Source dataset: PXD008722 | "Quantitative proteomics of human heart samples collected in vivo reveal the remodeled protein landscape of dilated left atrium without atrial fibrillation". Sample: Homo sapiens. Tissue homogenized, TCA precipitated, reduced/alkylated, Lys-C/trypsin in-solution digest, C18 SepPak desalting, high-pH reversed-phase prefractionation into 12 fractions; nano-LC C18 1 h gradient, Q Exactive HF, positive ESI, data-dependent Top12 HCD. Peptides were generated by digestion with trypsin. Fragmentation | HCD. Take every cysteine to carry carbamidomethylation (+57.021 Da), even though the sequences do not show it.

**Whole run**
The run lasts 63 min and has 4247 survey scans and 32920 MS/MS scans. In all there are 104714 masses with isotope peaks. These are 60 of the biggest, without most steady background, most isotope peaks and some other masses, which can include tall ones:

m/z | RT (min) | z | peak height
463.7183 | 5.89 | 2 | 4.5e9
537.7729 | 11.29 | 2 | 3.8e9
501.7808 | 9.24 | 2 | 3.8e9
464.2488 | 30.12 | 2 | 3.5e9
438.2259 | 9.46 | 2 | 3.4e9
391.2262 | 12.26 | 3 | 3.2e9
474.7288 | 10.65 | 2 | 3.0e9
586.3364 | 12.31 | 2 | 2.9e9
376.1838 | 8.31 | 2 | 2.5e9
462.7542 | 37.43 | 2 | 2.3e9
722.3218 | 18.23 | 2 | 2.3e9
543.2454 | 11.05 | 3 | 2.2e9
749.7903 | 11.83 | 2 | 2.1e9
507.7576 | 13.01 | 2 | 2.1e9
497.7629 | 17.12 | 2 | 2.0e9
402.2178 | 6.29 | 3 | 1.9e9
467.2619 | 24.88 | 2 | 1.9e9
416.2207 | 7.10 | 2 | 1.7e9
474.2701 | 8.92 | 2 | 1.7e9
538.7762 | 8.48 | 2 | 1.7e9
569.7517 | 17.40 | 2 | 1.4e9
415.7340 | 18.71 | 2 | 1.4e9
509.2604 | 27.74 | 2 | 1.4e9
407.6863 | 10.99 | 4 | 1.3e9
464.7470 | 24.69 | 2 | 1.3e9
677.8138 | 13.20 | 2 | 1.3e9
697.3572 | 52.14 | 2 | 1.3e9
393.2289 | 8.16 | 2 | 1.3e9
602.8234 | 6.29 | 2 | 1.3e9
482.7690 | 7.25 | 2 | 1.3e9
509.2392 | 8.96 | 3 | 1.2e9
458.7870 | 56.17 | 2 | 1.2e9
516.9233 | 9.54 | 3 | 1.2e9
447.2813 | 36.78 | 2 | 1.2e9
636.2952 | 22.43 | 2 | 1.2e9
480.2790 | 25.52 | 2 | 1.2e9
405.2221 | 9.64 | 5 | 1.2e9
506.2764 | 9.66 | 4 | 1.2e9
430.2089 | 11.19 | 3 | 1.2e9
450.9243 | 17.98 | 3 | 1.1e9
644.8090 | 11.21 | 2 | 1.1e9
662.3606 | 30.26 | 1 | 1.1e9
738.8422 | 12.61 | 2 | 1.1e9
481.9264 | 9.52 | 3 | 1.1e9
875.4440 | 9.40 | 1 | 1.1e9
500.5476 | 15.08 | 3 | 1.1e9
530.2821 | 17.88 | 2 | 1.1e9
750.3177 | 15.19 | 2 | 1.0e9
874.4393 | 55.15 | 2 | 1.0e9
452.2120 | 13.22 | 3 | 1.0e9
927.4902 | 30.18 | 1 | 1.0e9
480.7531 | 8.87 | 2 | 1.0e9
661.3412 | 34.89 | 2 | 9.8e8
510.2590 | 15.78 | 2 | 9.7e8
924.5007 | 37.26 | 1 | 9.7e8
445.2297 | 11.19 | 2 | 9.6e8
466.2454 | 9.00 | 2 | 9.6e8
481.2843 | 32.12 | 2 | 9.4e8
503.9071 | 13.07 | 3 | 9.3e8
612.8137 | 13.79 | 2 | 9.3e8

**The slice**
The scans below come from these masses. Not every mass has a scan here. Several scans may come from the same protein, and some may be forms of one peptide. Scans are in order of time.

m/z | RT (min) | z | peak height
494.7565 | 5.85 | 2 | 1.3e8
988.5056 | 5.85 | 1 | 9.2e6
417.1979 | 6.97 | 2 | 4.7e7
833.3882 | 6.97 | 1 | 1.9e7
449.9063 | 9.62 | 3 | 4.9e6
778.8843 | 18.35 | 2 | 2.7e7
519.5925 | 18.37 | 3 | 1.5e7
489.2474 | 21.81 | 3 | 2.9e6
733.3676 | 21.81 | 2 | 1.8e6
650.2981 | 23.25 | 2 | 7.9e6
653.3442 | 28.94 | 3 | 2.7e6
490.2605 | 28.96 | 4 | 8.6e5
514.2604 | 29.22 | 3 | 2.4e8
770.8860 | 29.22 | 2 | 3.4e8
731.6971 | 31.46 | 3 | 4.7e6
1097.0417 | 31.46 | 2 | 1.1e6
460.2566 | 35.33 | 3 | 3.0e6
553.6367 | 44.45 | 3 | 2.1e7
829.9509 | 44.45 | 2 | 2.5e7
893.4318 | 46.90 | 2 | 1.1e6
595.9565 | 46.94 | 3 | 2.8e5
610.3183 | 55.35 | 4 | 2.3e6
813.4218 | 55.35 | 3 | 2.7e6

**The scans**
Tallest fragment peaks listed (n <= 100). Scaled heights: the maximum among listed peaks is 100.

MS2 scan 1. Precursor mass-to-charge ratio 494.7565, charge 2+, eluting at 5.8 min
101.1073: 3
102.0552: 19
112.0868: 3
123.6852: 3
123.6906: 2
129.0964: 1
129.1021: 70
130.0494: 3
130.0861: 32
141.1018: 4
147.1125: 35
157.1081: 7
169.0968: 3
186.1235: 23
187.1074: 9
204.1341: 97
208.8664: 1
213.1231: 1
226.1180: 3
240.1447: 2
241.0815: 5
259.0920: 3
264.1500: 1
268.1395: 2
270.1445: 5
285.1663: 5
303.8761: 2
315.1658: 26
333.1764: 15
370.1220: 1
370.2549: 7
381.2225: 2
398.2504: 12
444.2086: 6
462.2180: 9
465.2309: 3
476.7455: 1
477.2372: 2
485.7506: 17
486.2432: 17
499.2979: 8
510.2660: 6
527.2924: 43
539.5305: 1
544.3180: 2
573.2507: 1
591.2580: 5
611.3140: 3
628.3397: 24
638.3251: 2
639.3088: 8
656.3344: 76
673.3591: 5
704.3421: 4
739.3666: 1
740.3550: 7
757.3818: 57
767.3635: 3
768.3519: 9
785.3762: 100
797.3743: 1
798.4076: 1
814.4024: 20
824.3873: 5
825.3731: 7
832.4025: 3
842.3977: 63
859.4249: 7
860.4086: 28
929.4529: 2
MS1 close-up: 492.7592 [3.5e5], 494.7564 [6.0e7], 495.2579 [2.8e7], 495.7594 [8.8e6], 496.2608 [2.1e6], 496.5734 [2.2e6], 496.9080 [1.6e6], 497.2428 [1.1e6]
Peak assignments: y1 +K = 147.1125; y2 +G = 204.1341; y3 +E = 333.1764; y4 +E = 462.2180; y5 +E = 591.2580; y6 +L = 704.3421; y7 +Q = 832.4025; b2 +RQ = 285.1663; b3 +L = 398.2504; b4 +E = 527.2924; b4++ = 264.1500; b5 +E = 656.3344; b6 +E = 785.3762; b7 +G = 842.3977; y1-H2O = 129.1021; y1-NH3 = 130.0861; y2-H2O = 186.1235; y2-NH3 = 187.1074; y3-H2O = 315.1658; y4-H2O = 444.2086; y5-H2O = 573.2507; b2-NH3 = 268.1395; b3-NH3 = 381.2225; b4-NH3 = 510.2660; b5-H2O = 638.3251; b5-NH3 = 639.3088; b6-H2O = 767.3635; b6-NH3 = 768.3519; b7-H2O = 824.3873; b7-NH3 = 825.3731; a3 = 370.2549; a4 = 499.2979; a5 = 628.3397; a6 = 757.3818; a7 = 814.4024; parent-H2O++ = 485.7506; parent-NH3++ = 486.2432; int. EE-H2O = 241.0815; int. EE = 259.0920; immonium K = 101.1073; immonium E = 102.0552; immonium R-NH3 = 112.0868
Interpretation: RQLEEEGK 99%
Source protein: Myosin-6 (MYH6, P13533)

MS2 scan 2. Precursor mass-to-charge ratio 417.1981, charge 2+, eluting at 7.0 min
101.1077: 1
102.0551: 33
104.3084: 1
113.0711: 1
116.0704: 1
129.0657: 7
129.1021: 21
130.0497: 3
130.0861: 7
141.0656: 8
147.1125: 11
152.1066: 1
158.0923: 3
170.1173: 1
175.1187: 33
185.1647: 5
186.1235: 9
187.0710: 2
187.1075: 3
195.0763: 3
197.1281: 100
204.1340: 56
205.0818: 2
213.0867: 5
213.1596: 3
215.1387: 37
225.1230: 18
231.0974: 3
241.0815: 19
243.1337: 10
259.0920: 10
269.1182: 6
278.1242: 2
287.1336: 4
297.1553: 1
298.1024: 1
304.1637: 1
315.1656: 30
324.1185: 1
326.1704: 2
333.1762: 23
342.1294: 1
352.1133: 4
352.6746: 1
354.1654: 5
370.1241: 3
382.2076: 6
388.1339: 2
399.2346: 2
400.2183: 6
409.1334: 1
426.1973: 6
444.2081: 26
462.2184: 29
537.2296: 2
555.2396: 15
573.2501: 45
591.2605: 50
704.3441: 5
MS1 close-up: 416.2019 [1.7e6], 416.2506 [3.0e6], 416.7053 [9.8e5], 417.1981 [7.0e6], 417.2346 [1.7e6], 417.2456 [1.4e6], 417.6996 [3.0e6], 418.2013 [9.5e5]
Relative to scan 1, this peptide measures about 155.12 Da lighter. Recurring here: that scan's y1, y2, y3, y4, y5 and y6. Moved by the same mass: that scan's b3 to 243.1337 (b2 here).
Peak assignments: y1 +K = 147.1125; y2 +G = 204.1340; y3 +E = 333.1762; y4 +E = 462.2184; y5 +E = 591.2605; y6 +L = 704.3441; y6++ = 352.6746; b2 +Q(deam)L = 243.1337; y1-H2O = 129.1021; y1-NH3 = 130.0861; y2-H2O = 186.1235; y2-NH3 = 187.1075; y3-H2O = 315.1656; y4-H2O = 444.2081; y5-H2O = 573.2501; b2-H2O = 225.1230; b3-H2O = 354.1654; a1 = 102.0551; a2 = 215.1387; int. EG = 187.0710; int. EE-CO = 231.0974; int. EE-H2O = 241.0815; int. EE = 259.0920; int. EEE-H2O = 370.1241; int. EEE = 388.1339; immonium K = 101.1077
Interpretation: Q(deam)LEEEGK 99%
Source protein: Myosin-6 (MYH6, P13533) (or a close relative)

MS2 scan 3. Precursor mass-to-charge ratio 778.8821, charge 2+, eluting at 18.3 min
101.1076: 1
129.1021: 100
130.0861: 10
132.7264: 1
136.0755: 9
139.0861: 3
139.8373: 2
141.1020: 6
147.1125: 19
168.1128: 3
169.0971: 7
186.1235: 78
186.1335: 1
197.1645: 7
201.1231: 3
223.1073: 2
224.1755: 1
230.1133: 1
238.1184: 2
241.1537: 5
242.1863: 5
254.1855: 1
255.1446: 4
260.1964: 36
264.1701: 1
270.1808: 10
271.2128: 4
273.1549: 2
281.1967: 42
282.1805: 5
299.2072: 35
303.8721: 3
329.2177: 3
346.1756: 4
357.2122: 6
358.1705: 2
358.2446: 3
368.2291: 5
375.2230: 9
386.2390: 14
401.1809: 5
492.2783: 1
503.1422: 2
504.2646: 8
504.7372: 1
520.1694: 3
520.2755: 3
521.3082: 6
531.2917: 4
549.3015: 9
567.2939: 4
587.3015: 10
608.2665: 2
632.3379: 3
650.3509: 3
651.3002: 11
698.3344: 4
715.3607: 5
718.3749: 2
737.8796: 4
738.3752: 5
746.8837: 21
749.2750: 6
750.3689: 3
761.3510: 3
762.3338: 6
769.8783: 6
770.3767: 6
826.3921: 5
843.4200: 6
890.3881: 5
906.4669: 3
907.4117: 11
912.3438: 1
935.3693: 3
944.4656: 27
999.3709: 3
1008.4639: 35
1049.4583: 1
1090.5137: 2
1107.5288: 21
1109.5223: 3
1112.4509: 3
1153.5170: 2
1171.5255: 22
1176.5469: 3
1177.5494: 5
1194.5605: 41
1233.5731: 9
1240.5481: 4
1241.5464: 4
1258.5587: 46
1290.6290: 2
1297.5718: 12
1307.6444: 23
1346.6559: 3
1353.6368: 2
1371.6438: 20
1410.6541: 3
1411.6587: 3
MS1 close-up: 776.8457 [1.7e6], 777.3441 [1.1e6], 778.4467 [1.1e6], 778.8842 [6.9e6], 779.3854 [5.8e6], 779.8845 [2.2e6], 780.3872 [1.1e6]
Peak assignments: y1 +K = 147.1125; y2 +L = 260.1964; y3 +D = 375.2230; y4 +E = 504.2646; y5 +M(ox) = 651.3002; y7 +QQ = 907.4117; y8 +T = 1008.4639; y8++ = 504.7372; y9 +Y = 1171.5255; y10 +S = 1258.5587; y11 +L = 1371.6438; y12++ +K = 750.3689; b2 +GK = 186.1235; b3 +L = 299.2072; b4 +S = 386.2390; b5 +Y = 549.3015; b6 +T = 650.3509; b8 +QQ = 906.4669; b11 +M(ox)ED = 1297.5718; b12 +L = 1410.6541; y1-H2O = 129.1021; y1-NH3 = 130.0861; y2-H2O = 242.1863; y3-H2O = 357.2122; y5-CH4SO = 587.3015; y6-CH4SO = 715.3607; y6-H2O = 761.3510; y6-NH3 = 762.3338; y7-CH4SO = 843.4200; y7-NH3 = 890.3881; y8-CH4SO = 944.4656; y9-CH4SO = 1107.5288; y9-H2O = 1153.5170; y10-CH4SO = 1194.5605; y10-H2O = 1240.5481; y11-CH4SO = 1307.6444; y11-H2O = 1353.6368; y12-CH4SO++ = 718.3749; b2-H2O = 168.1128; b2-NH3 = 169.0971; b3-H2O = 281.1967; b3-NH3 = 282.1805; b4-H2O = 368.2291; b5-H2O = 531.2917; b6-H2O = 632.3379; b11-CH4SO = 1233.5731; b12-CH4SO = 1346.6559; a3 = 271.2128; a4 = 358.2446; a5 = 521.3082; parent-CH4SO++ = 746.8837; parent-H2O++ = 769.8783; parent-NH3++ = 770.3767; int. LS = 201.1231; int. TQ = 230.1133; int. KLS = 329.2177; int. TQQ = 358.1705; int. KLSY = 492.2783; int. QM(ox)ED = 520.1694; immonium K = 101.1076; immonium Y = 136.0755; y10-H2O isotope = 1241.5464; b12 isotope = 1411.6587
Interpretation: GKLSYTQQM(ox)EDLK 99%
Source protein: Myosin-6 (MYH6, P13533)

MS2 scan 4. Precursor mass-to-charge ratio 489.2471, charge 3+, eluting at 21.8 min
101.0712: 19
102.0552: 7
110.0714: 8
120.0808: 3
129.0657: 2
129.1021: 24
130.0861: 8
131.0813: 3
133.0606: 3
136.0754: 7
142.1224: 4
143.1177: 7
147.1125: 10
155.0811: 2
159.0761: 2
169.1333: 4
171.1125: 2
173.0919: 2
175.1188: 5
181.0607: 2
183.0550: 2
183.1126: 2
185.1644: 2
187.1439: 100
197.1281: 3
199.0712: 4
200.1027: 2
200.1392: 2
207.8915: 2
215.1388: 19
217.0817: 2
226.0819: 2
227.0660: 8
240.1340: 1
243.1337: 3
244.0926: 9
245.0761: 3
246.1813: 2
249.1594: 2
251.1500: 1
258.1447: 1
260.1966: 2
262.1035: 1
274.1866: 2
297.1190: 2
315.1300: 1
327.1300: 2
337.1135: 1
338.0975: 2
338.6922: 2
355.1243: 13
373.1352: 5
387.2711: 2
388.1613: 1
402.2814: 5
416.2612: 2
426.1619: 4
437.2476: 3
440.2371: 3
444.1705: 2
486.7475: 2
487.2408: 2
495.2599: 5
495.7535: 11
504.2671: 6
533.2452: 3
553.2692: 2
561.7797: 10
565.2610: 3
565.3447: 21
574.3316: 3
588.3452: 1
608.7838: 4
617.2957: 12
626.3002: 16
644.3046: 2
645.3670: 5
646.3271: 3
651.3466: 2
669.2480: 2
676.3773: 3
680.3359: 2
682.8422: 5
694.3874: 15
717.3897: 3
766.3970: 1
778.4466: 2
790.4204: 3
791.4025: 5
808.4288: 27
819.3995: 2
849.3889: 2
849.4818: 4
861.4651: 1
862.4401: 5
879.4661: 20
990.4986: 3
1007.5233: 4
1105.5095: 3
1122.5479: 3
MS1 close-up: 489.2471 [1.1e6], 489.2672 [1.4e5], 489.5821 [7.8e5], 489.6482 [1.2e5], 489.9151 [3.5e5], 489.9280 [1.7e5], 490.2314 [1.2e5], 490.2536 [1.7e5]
Peak assignments: y1 +K = 147.1125; y2 +V = 246.1813; y3 +R = 402.2814; y4 +Y = 565.3447; y5 +E = 694.3874; y6 +N = 808.4288; y7 +A = 879.4661; y7++ = 440.2371; y8 +Q = 1007.5233; y8++ = 504.2671; y9 +D = 1122.5479; y9++ = 561.7797; y10++ +E = 626.3002; y11++ +L = 682.8422; b2 +TL = 215.1388; y1-H2O = 129.1021; y1-NH3 = 130.0861; y5-H2O = 676.3773; y5-H2O++ = 338.6922; y6-H2O = 790.4204; y6-NH3 = 791.4025; y7-NH3 = 862.4401; y8-NH3 = 990.4986; y8-H2O++ = 495.2599; y8-NH3++ = 495.7535; y9-NH3++ = 553.2692; y10-H2O++ = 617.2957; b2-H2O = 197.1281; a2 = 187.1439; int. QA = 200.1027; int. ED-CO = 217.0817; int. ED-H2O = 227.0660; int. LE = 243.1337; int. DQ = 244.0926; int. ED = 245.0761; int. DQA = 315.1300; int. EDQ-H2O = 355.1243; int. EDQ = 373.1352; int. EDQA = 444.1705; immonium Q = 101.0712; immonium E = 102.0552; immonium Y = 136.0754
Interpretation: TLEDQANEYRVK 99%
Source protein: Myosin-6 (MYH6, P13533)

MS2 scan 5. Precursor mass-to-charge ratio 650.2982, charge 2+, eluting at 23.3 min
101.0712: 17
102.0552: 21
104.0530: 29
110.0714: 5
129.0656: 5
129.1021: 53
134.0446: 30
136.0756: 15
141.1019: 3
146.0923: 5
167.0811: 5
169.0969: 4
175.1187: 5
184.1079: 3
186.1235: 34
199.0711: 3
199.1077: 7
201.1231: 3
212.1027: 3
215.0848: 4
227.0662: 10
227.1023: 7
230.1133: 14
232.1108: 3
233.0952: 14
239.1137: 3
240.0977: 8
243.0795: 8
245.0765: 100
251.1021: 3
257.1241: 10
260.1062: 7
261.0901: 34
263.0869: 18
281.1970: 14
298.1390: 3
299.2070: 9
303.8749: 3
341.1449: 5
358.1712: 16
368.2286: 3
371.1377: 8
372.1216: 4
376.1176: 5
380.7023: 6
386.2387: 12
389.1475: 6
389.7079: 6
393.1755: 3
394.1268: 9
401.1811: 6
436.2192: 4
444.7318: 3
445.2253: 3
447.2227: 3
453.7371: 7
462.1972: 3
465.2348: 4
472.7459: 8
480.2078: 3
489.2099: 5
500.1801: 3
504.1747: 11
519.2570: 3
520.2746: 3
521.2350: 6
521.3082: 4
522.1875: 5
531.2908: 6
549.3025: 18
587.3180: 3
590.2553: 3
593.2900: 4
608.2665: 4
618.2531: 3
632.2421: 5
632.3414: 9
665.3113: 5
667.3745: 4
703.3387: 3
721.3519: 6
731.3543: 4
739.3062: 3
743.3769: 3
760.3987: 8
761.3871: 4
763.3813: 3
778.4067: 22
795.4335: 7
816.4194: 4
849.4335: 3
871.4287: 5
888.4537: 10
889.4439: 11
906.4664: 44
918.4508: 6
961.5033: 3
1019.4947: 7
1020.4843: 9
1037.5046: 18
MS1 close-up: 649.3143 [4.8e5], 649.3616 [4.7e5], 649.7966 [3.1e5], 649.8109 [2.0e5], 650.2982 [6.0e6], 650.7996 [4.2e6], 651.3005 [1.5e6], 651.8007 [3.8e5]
Relative to scan 3, this peptide measures about 257.17 Da lighter. Recurring here: that scan's b2, b3, b4, b5 and b8. Moved by the same mass: scan 3's y5 to 394.1268 (y3 here).
Peak assignments: y1 +D = 134.0446; y2 +E = 263.0869; y3 +M = 394.1268; y4 +Q = 522.1875; b2 +GK = 186.1235; b3 +L = 299.2070; b4 +S = 386.2387; b5 +Y = 549.3025; b7 +TQ = 778.4067; b7++ = 389.7079; b8 +Q = 906.4664; b8++ = 453.7371; b9 +M = 1037.5046; b9++ = 519.2570; y2-H2O = 245.0765; y3-H2O = 376.1176; y4-H2O = 504.1747; b2-NH3 = 169.0969; b3-H2O = 281.1970; b4-H2O = 368.2286; b5-H2O = 531.2908; b6-H2O = 632.3414; b7-H2O = 760.3987; b7-NH3 = 761.3871; b7-H2O++ = 380.7023; b8-H2O = 888.4537; b8-NH3 = 889.4439; b8-H2O++ = 444.7318; b8-NH3++ = 445.2253; b9-H2O = 1019.4947; b9-NH3 = 1020.4843; a5 = 521.3082; int. LS = 201.1231; int. TQ-H2O = 212.1027; int. TQ = 230.1133; int. QM-CO = 232.1108; int. ME-CO = 233.0952; int. ME-H2O = 243.0795; int. SY = 251.1021; int. QQ = 257.1241; int. QM = 260.1062; int. ME = 261.0901; int. TQQ = 358.1712; int. QME-H2O = 371.1377; int. QME = 389.1475; int. YTQ = 393.1755; int. LSYT = 465.2348; int. SYTQ = 480.2078; int. TQQM = 489.2099; int. YTQQ = 521.2350; immonium Q = 101.0712; immonium E = 102.0552; immonium M = 104.0530; immonium Y = 136.0756
Interpretation: GKLSYTQQMED 99%
Source protein: Myosin-6 (MYH6, P13533)

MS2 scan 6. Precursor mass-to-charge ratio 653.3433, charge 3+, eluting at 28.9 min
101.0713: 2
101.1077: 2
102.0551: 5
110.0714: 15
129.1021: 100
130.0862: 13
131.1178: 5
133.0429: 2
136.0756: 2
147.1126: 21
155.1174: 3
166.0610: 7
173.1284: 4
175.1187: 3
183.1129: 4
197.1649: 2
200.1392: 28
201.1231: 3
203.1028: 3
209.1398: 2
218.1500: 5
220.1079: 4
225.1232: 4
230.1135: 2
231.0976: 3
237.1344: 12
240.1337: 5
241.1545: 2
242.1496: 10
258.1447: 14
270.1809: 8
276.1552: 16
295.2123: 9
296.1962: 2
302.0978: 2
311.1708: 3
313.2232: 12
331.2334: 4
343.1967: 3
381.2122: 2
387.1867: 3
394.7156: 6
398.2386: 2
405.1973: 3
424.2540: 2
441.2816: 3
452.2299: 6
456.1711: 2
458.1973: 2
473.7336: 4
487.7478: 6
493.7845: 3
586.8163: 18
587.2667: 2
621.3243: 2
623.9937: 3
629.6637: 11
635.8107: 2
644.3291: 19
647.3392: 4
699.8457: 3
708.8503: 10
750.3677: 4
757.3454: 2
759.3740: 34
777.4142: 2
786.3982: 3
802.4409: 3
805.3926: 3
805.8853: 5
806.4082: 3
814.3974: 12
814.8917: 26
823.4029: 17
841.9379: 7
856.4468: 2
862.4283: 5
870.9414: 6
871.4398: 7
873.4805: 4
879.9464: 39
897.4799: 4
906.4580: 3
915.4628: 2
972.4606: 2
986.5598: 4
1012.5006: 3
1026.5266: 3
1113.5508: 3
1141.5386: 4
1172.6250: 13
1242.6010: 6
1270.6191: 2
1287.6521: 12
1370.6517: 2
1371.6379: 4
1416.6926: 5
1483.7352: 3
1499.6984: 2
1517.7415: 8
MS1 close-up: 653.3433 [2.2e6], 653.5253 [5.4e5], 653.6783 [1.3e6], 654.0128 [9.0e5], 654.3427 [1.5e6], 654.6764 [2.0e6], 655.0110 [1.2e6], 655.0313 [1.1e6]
Peak assignments: y1 +K = 147.1126; y2 +E = 276.1552; y3 +E = 405.1973; y3++ = 203.1028; y6 +RQL = 802.4409; y7 +A = 873.4805; y8 +L = 986.5598; y8++ = 493.7845; y10 +GE = 1172.6250; y10++ = 586.8163; y11 +N(deam) = 1287.6521; y11++ = 644.3291; y12 +E = 1416.6926; y12++ = 708.8503; y13 +T = 1517.7415; y13++ = 759.3740; y14++ +Q = 823.4029; y15++ +L = 879.9464; y16+++ +K = 629.6637; b2 +AK = 200.1392; b3 +L = 313.2232; b4 +Q = 441.2816; b7 +TEN(deam) = 786.3982; b9 +GE = 972.4606; b14++ = 777.4142; b15++ +E = 841.9379; b16++ +E = 906.4580; y1-H2O = 129.1021; y1-NH3 = 130.0862; y2-H2O = 258.1447; y3-H2O = 387.1867; y7-NH3 = 856.4468; y11-NH3 = 1270.6191; y11-NH3++ = 635.8107; y12-H2O++ = 699.8457; y13-H2O++ = 750.3677; y14-H2O++ = 814.3974; y14-NH3++ = 814.8917; y15-H2O++ = 870.9414; y15-NH3++ = 871.4398; b2-NH3 = 183.1129; b3-H2O = 295.2123; b3-NH3 = 296.1962; b4-NH3 = 424.2540; parent-H2O+++ = 647.3392; int. QT = 230.1135; int. TE = 231.0976; int. LQ = 242.1496; int. EN(deam)G = 302.0978; int. LQT = 343.1967; immonium Q = 101.0713; immonium K = 101.1077; immonium E = 102.0551
Interpretation: AKLQTEN(deam)GELARQLEEK 99%
Source protein: Myosin-6 (MYH6, P13533)

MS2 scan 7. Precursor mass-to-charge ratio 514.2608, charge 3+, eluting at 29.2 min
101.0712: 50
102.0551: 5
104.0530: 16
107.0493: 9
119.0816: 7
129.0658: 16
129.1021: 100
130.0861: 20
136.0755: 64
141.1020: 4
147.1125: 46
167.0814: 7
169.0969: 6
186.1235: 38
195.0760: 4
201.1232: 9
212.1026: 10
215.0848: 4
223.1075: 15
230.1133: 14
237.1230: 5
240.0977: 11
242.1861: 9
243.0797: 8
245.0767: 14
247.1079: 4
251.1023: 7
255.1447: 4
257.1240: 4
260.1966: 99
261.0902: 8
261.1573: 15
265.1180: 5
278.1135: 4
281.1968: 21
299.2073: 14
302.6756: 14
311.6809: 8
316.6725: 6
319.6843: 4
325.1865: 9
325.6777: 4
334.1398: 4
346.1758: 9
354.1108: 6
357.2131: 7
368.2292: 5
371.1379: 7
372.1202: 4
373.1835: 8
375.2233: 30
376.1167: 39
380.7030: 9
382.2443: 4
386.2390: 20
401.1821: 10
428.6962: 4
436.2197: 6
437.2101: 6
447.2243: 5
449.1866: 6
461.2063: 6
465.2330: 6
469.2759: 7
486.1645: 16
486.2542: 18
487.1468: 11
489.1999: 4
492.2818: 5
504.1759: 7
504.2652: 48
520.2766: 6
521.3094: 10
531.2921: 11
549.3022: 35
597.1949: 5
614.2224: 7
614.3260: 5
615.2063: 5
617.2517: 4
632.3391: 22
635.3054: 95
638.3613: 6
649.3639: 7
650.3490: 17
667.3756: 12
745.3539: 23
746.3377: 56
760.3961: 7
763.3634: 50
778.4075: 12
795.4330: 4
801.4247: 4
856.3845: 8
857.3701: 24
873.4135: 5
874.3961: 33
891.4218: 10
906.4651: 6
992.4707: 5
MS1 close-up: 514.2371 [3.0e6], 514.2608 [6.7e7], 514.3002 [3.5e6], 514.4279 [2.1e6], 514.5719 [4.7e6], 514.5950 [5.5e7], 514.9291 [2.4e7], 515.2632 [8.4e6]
Relative to scan 3, this peptide measures about 15.99 Da lighter. Recurring here: that scan's b4, b5, b6, b8, y1, y2, y3 and y4. Shifted by that mass: scan 3's y5 to 635.3054, y7 to 891.4218, y8 to 992.4707.
Peak assignments: y1 +K = 147.1125; y2 +L = 260.1966; y3 +D = 375.2233; y4 +E = 504.2652; y5 +M = 635.3054; y6 +Q = 763.3634; y7 +Q = 891.4218; y8 +T = 992.4707; b2 +GK = 186.1235; b3 +L = 299.2073; b4 +S = 386.2390; b5 +Y = 549.3022; b6 +T = 650.3490; b6++ = 325.6777; b7 +Q = 778.4075; b8 +Q = 906.4651; y1-H2O = 129.1021; y1-NH3 = 130.0861; y2-H2O = 242.1861; y3-H2O = 357.2131; y4-H2O = 486.2542; y6-H2O = 745.3539; y6-NH3 = 746.3377; y6-H2O++ = 373.1835; y7-H2O = 873.4135; y7-NH3 = 874.3961; y7-H2O++ = 437.2101; b2-NH3 = 169.0969; b3-H2O = 281.1968; b3-H2O++ = 141.1020; b4-H2O = 368.2292; b5-H2O = 531.2921; b6-H2O = 632.3391; b6-H2O++ = 316.6725; b7-H2O = 760.3961; b7-H2O++ = 380.7030; a5 = 521.3094; int. LS = 201.1232; int. TQ-H2O = 212.1026; int. SY-CO = 223.1075; int. TQ = 230.1133; int. YT-CO = 237.1230; int. ME-H2O = 243.0797; int. ED = 245.0767; int. YT-H2O = 247.1079; int. SY = 251.1023; int. QQ = 257.1240; int. ME = 261.0902; int. YT = 265.1180; int. MED = 376.1167; int. LSYT = 465.2330; int. MEDL = 489.1999; int. KLSY = 492.2818; int. QMED = 504.1759; immonium Q = 101.0712; immonium E = 102.0551; immonium M = 104.0530; immonium Y = 136.0755
Interpretation: GKLSYTQQMEDLK 99%
Source protein: Myosin-6 (MYH6, P13533)

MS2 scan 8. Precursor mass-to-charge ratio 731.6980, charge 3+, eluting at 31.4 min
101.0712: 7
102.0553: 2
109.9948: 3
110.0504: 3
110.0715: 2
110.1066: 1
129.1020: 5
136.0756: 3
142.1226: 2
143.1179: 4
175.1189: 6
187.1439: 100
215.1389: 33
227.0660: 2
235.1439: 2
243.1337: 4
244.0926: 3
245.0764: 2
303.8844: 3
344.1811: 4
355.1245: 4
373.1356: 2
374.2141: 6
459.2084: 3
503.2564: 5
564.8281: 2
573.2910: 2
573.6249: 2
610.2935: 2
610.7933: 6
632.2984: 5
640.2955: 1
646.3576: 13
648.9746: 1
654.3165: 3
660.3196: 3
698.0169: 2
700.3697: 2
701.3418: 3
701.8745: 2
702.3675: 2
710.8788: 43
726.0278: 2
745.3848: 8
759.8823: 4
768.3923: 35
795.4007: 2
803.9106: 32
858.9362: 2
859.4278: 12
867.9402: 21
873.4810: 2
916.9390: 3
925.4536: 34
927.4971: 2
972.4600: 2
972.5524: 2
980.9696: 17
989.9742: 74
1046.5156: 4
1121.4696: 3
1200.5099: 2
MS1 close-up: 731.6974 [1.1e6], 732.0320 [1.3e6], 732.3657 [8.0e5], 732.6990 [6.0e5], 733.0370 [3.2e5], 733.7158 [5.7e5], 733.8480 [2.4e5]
Against scan 4, the neutral mass is about 727.35 Da heavier. The peaks in common include scan 4's b2. Moved by the same mass, divided by the ion's charge: scan 4's y7++ to 803.9106 (y13++ here), y8++ to 867.9402 (y14++ here), y9++ to 925.4536 (y15++ here), y10++ to 989.9742 (y16++ here), y11++ to 1046.5156 (y17++ here).
Peak assignments: y1 +R = 175.1189; y3 +AQ = 374.2141; y4 +E = 503.2564; y5 +E = 632.2984; y6 +L = 745.3848; y7 +K = 873.4810; y8 +V = 972.5524; y9++ +R = 564.8281; y10++ +Y = 646.3576; y11++ +E = 710.8788; y12++ +N(deam) = 768.3923; y13++ +A = 803.9106; y14++ +Q = 867.9402; y15++ +D = 925.4536; y16++ +E = 989.9742; y16+++ = 660.3196; y17++ +L = 1046.5156; y17+++ = 698.0169; b2 +TL = 215.1389; b3 +E = 344.1811; b4 +D = 459.2084; y11-H2O++ = 701.8745; y11-NH3++ = 702.3675; y12-NH3++ = 759.8823; y13-NH3++ = 795.4007; y14-H2O++ = 858.9362; y14-NH3++ = 859.4278; y15-NH3++ = 916.9390; y16-H2O++ = 980.9696; b6-H2O = 640.2955; a2 = 187.1439; parent-NH3+++ = 726.0278; int. ED-H2O = 227.0660; int. LE = 243.1337; int. DQ = 244.0926; int. ED = 245.0764; int. EDQ-H2O = 355.1245; int. EDQ = 373.1356; immonium Q = 101.0712; immonium E = 102.0553; immonium Y = 136.0756
Interpretation: TLEDQAN(deam)EYRVKLEEAQR 99%
Source protein: Myosin-6 (MYH6, P13533)

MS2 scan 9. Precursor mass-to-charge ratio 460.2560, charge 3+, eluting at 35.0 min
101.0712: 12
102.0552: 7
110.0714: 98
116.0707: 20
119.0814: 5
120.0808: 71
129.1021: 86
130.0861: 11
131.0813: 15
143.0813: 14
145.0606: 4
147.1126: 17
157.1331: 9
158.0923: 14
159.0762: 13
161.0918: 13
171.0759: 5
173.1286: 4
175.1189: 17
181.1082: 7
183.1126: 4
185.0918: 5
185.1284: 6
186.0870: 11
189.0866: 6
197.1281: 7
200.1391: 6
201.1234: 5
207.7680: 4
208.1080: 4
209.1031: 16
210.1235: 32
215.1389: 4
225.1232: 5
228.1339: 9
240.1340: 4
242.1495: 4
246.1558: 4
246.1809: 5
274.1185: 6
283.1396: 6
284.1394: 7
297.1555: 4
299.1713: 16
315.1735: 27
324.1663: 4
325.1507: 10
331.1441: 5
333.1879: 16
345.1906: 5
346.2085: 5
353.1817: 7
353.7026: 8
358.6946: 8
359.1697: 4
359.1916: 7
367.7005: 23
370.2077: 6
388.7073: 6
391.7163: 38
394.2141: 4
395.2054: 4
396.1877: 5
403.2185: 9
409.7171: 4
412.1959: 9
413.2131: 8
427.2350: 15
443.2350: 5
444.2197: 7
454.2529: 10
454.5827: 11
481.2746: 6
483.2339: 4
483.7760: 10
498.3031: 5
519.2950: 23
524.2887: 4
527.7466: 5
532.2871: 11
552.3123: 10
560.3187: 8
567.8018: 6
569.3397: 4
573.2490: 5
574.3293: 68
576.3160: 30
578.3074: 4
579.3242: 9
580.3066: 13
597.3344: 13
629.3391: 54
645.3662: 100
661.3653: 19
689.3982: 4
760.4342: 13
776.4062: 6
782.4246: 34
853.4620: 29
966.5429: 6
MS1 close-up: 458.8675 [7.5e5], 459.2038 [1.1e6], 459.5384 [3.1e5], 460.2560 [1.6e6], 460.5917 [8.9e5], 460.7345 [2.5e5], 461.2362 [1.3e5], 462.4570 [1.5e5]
Peak assignments: y1 +R = 175.1189; y2 +A = 246.1558; y3 +S = 333.1879; y5 +LQ = 574.3293; y6 +A = 645.3662; y7 +H = 782.4246; y7++ = 391.7163; y8 +A = 853.4620; y8++ = 427.2350; y9 +L = 966.5429; y9++ = 483.7760; y10++ +A = 519.2950; y11++ +N = 576.3160; b2 +(fo)-AK = 228.1339; b4 +NA = 413.2131; b6 +LA = 597.3344; b6++ = 299.1713; b7++ +H = 367.7005; b8++ +A = 403.2185; y1-NH3 = 158.0923; y3-H2O = 315.1735; y4-H2O = 443.2350; y4-NH3 = 444.2197; y11-NH3++ = 567.8018; b2-H2O = 210.1235; b3-H2O = 324.1663; b3-NH3 = 325.1507; b4-H2O = 395.2054; b4-NH3 = 396.1877; b6-H2O = 579.3242; b6-NH3 = 580.3066; b7-H2O++ = 358.6946; b8-H2O++ = 394.2141; a2 = 200.1391; a6 = 569.3397; parent-H2O+++ = 454.2529; parent-NH3+++ = 454.5827; int. SA-CO = 131.0813; int. AL-CO = 157.1331; int. SA = 159.0762; int. AH-CO = 181.1082; int. AL = 185.1284; int. NA = 186.0870; int. AH = 209.1031; int. LQ = 242.1495; int. NALA = 370.2077; immonium Q = 101.0712; immonium H = 110.0714
Interpretation: (fo)-AKNALAHALQSAR 80%; other 20%
Source protein: Myosin-6 (MYH6, P13533) (or a close relative), if the peptide is right

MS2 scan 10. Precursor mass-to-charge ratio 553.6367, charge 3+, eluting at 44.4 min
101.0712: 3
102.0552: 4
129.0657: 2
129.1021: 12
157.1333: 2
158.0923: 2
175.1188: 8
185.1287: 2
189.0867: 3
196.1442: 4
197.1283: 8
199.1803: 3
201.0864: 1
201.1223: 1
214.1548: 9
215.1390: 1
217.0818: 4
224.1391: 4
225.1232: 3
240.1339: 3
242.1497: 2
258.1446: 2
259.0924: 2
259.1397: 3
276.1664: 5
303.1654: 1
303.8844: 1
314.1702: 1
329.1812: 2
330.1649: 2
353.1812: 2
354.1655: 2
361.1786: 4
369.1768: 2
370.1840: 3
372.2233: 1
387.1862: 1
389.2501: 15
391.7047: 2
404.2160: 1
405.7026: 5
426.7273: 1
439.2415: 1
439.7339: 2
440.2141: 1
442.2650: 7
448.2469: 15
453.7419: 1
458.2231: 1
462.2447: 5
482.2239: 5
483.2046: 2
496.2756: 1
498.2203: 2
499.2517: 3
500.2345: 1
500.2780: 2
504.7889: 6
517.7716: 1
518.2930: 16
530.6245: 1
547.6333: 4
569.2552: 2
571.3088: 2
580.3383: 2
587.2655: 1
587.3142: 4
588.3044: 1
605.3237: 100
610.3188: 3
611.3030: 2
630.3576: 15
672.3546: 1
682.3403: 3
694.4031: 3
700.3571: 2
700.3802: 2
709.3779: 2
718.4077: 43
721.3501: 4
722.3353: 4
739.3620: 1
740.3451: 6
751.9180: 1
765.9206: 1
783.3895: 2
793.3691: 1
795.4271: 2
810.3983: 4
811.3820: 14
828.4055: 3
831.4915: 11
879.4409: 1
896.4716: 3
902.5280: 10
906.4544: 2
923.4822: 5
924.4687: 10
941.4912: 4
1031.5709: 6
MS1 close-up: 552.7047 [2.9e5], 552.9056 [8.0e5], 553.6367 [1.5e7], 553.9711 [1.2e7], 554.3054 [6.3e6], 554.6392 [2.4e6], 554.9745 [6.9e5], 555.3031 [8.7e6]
Peak assignments: y1 +R = 175.1188; y2 +T = 276.1664; y3 +L = 389.2501; y4 +Q(deam) = 518.2930; y5 +S = 605.3237; y5++ = 303.1654; y6 +I = 718.4077; y7 +L = 831.4915; y8 +A = 902.5280; y9 +E = 1031.5709; y10++ +K = 580.3383; y12++ +EE = 709.3779; y13++ +L = 765.9206; b2 +QL = 242.1497; b4 +EE = 500.2345; b7 +KEA = 828.4055; b8 +L = 941.4912; b10++ +IS = 571.3088; y1-NH3 = 158.0923; y2-NH3 = 259.1397; y3-NH3 = 372.2233; y4-H2O = 500.2780; y5-H2O = 587.3142; y12-H2O++ = 700.3802; b2-H2O = 224.1391; b2-NH3 = 225.1232; b3-H2O = 353.1812; b3-NH3 = 354.1655; b4-H2O = 482.2239; b4-NH3 = 483.2046; b5-H2O = 610.3188; b5-NH3 = 611.3030; b6-H2O = 739.3620; b6-NH3 = 740.3451; b6-H2O++ = 370.1840; b7-H2O = 810.3983; b7-NH3 = 811.3820; b7-H2O++ = 405.7026; b8-H2O = 923.4822; b8-NH3 = 924.4687; b8-H2O++ = 462.2447; a1 = 101.0712; a2 = 214.1548; parent-H2O+++ = 547.6333; int. AL-CO = 157.1333; int. AL = 185.1287; int. SQ(deam)-CO = 189.0867; int. LT-H2O = 197.1283; int. EA = 201.0864; int. IS = 201.1223; int. LT = 215.1390; int. SQ(deam) = 217.0818; int. EK-H2O = 240.1339; int. EK = 258.1446; int. EE = 259.0924; int. EAL = 314.1702; int. KEA = 329.1812; int. ISQ(deam) = 330.1649; int. EEK-H2O = 369.1768; int. EEK = 387.1862; int. KEAL = 442.2650; int. EKEA = 458.2231; immonium E = 102.0552
Interpretation: QLEEKEALISQ(deam)LTR 99%
Source protein: Myosin-6 (MYH6, P13533)

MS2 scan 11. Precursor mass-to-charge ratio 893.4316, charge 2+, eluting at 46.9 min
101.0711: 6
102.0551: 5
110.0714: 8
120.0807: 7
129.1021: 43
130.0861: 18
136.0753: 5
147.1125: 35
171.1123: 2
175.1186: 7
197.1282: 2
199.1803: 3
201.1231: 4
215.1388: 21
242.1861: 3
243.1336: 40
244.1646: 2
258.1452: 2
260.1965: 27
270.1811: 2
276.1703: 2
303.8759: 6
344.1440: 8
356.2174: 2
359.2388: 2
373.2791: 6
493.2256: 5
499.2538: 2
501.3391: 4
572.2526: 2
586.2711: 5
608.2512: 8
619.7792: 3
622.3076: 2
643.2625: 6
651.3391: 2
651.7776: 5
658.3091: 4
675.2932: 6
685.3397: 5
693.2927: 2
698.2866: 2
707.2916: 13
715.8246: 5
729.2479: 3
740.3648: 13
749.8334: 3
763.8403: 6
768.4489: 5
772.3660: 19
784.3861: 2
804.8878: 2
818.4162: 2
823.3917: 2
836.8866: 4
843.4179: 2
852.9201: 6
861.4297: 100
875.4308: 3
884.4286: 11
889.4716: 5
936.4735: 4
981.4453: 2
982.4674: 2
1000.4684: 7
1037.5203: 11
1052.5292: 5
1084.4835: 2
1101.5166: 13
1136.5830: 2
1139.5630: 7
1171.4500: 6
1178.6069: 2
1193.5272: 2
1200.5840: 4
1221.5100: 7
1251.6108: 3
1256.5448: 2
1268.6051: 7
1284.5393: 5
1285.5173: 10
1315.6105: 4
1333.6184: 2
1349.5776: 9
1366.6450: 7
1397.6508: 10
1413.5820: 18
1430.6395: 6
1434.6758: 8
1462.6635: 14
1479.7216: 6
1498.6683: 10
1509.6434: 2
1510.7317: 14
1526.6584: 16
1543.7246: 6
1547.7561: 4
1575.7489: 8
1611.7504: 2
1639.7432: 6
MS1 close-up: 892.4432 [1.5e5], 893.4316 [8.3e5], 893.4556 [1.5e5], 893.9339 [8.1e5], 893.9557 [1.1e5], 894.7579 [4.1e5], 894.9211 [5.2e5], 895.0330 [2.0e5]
Peak assignments: y1 +K = 147.1125; y2 +I = 260.1965; y3 +I = 373.2791; y4 +Q = 501.3391; y8 = 1000.4684; y9 +T = 1101.5166; y10 +V = 1200.5840; y11 +D = 1315.6105; y11++ = 658.3091; y12 +D = 1430.6395; y12++ = 715.8246; y13 +L = 1543.7246; y13++ = 772.3660; y14++ +E = 836.8866; b2 +LE = 243.1336; b3 +L = 356.2174; b5 +DD = 586.2711; b6 +V = 685.3397; b11 = 1285.5173; b12 +Q = 1413.5820; b13 +I = 1526.6584; b14 +I = 1639.7432; y1-H2O = 129.1021; y1-NH3 = 130.0861; y2-H2O = 242.1861; y8-CH4SO = 936.4735; y8-H2O = 982.4674; y9-CH4SO = 1037.5203; y9-NH3 = 1084.4835; y10-CH4SO = 1136.5830; y11-CH4SO = 1251.6108; y12-CH4SO = 1366.6450; y13-CH4SO = 1479.7216; y13-CH4SO++ = 740.3648; y14-CH4SO++ = 804.8878; b12-CH4SO = 1349.5776; b13-CH4SO = 1462.6635; b13-NH3 = 1509.6434; b14-CH4SO = 1575.7489; a2 = 215.1388; a13 = 1498.6683; a14 = 1611.7504; parent-CH4SO++ = 861.4297; parent-H2O++ = 884.4286; int. LDD = 344.1440; immonium Q = 101.0711; immonium E = 102.0551
Interpretation: LELDDVTSNM(ox)EQIIK and a sodium ion in place of a proton (+21.982 Da), position not fixed by the fragments 90%
Source protein: Myosin-6 (MYH6, P13533) (or a close relative)

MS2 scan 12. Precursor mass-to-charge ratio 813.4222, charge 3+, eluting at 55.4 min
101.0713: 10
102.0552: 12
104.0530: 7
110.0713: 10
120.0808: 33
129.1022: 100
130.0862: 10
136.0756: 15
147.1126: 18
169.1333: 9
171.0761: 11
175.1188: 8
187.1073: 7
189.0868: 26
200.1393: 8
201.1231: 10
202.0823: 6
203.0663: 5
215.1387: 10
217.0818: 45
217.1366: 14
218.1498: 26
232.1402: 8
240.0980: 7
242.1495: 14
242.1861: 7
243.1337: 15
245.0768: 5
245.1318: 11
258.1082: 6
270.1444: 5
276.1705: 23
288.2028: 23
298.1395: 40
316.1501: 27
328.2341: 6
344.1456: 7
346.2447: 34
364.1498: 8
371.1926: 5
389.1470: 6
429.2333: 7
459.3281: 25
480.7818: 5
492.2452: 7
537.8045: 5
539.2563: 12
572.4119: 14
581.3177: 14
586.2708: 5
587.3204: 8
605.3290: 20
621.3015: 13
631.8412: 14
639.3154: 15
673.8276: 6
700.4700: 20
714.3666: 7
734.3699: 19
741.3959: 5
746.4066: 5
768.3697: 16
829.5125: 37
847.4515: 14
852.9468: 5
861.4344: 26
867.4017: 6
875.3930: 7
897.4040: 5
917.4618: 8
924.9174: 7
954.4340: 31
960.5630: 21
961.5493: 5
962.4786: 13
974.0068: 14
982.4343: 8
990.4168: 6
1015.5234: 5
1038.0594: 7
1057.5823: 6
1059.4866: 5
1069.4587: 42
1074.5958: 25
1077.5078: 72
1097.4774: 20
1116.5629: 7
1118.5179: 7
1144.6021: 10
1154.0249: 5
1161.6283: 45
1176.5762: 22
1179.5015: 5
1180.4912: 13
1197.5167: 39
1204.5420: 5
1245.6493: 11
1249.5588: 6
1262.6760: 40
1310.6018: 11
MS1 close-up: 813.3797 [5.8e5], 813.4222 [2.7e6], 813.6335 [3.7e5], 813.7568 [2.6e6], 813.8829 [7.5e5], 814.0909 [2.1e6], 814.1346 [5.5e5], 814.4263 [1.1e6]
Peak assignments: y1 +K = 147.1126; y2 +A = 218.1498; y3 +K = 346.2447; y4 +I = 459.3281; y5 +I = 572.4119; y6 +Q = 700.4700; y7 +E = 829.5125; y8++ +M = 480.7818; y9 +N = 1074.5958; y9++ = 537.8045; y10 +S = 1161.6283; y10++ = 581.3177; y11 +T = 1262.6760; y11++ = 631.8412; y15++ = 852.9468; y16++ +E = 917.4618; y17++ +L = 974.0068; y18++ +K = 1038.0594; y19+++ +F = 741.3959; b2 +SE = 217.0818; b3 +F = 364.1498; b4 +K = 492.2452; b5 +L = 605.3290; b6 +E = 734.3699; b7 +L = 847.4515; b8 +D = 962.4786; b9 +D = 1077.5078; b9++ = 539.2563; b10 +V = 1176.5762; b11++ +T = 639.3154; y1-H2O = 129.1022; y1-NH3 = 130.0862; y2-H2O = 200.1393; y2-NH3 = 201.1231; y3-H2O = 328.2341; y10-NH3 = 1144.6021; y11-NH3 = 1245.6493; b5-H2O = 587.3204; b12-H2O++ = 673.8276; b16-H2O++ = 924.9174; a2 = 189.0868; int. SN = 202.0823; int. LE-CO = 215.1387; int. EQ-H2O = 240.0980; int. QI = 242.1495; int. KL = 242.1861; int. LE = 243.1337; int. EQ = 258.1082; int. FK = 276.1705; int. DVT-H2O = 298.1395; int. DVT = 316.1501; int. LDD = 344.1456; int. EQI = 371.1926; int. MEQ = 389.1470; immonium Q = 101.0713; immonium E = 102.0552; immonium M = 104.0530; immonium F = 120.0808
Interpretation: SEFKLELDDVTSNMEQIIKAK 99%
Source protein: Myosin-6 (MYH6, P13533) (or a close relative)

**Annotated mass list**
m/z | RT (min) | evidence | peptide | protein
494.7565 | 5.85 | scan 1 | RQLEEEGK | MYH6
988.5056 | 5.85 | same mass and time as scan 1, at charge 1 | RQLEEEGK | MYH6
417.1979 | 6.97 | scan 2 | Q(deam)LEEEGK | MYH6 (or a close relative)
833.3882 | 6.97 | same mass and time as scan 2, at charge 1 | Q(deam)LEEEGK | MYH6 (or a close relative)
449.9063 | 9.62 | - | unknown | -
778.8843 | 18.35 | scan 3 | GKLSYTQQM(ox)EDLK | MYH6
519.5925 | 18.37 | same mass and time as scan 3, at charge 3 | GKLSYTQQM(ox)EDLK | MYH6
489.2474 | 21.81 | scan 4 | TLEDQANEYRVK | MYH6
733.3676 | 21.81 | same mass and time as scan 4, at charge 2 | TLEDQANEYRVK | MYH6
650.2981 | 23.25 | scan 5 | GKLSYTQQMED | MYH6
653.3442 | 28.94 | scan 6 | AKLQTEN(deam)GELARQLEEK | MYH6
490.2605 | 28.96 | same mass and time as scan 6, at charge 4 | AKLQTEN(deam)GELARQLEEK | MYH6
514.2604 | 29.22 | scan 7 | GKLSYTQQMEDLK | MYH6
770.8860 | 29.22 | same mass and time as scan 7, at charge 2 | GKLSYTQQMEDLK | MYH6
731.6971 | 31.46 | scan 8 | TLEDQAN(deam)EYRVKLEEAQR | MYH6
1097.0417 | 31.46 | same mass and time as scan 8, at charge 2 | TLEDQAN(deam)EYRVKLEEAQR | MYH6
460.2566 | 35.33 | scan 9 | (fo)-AKNALAHALQSAR (uncertain) | MYH6 (or a close relative), if the peptide is right
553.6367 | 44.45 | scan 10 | QLEEKEALISQ(deam)LTR | MYH6
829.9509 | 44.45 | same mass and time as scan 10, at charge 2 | QLEEKEALISQ(deam)LTR | MYH6
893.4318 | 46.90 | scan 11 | LELDDVTSNM(ox)EQIIK + a sodium ion in place of a proton (+21.982 Da) (site open) | MYH6 (or a close relative)
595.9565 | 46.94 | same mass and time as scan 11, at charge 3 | LELDDVTSNM(ox)EQIIK plus a sodium ion in place of a proton (+21.982 Da), site not determined | MYH6 (or a close relative)
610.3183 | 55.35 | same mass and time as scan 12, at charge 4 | SEFKLELDDVTSNMEQIIKAK | MYH6 (or a close relative)
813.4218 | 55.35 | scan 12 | SEFKLELDDVTSNMEQIIKAK | MYH6 (or a close relative)

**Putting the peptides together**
- Scans 1, 2, 3, 4, 5, 6, 7, 8, 10, 11 and 12: 10 peptides of Myosin-6 (MYH6, P13533). These scans cover residues 1224-1244, 1253-1270 and 1280-1326 of its 1939 residues. 3 of the peptides could also come from a close relative. Scan 9 may belong here too.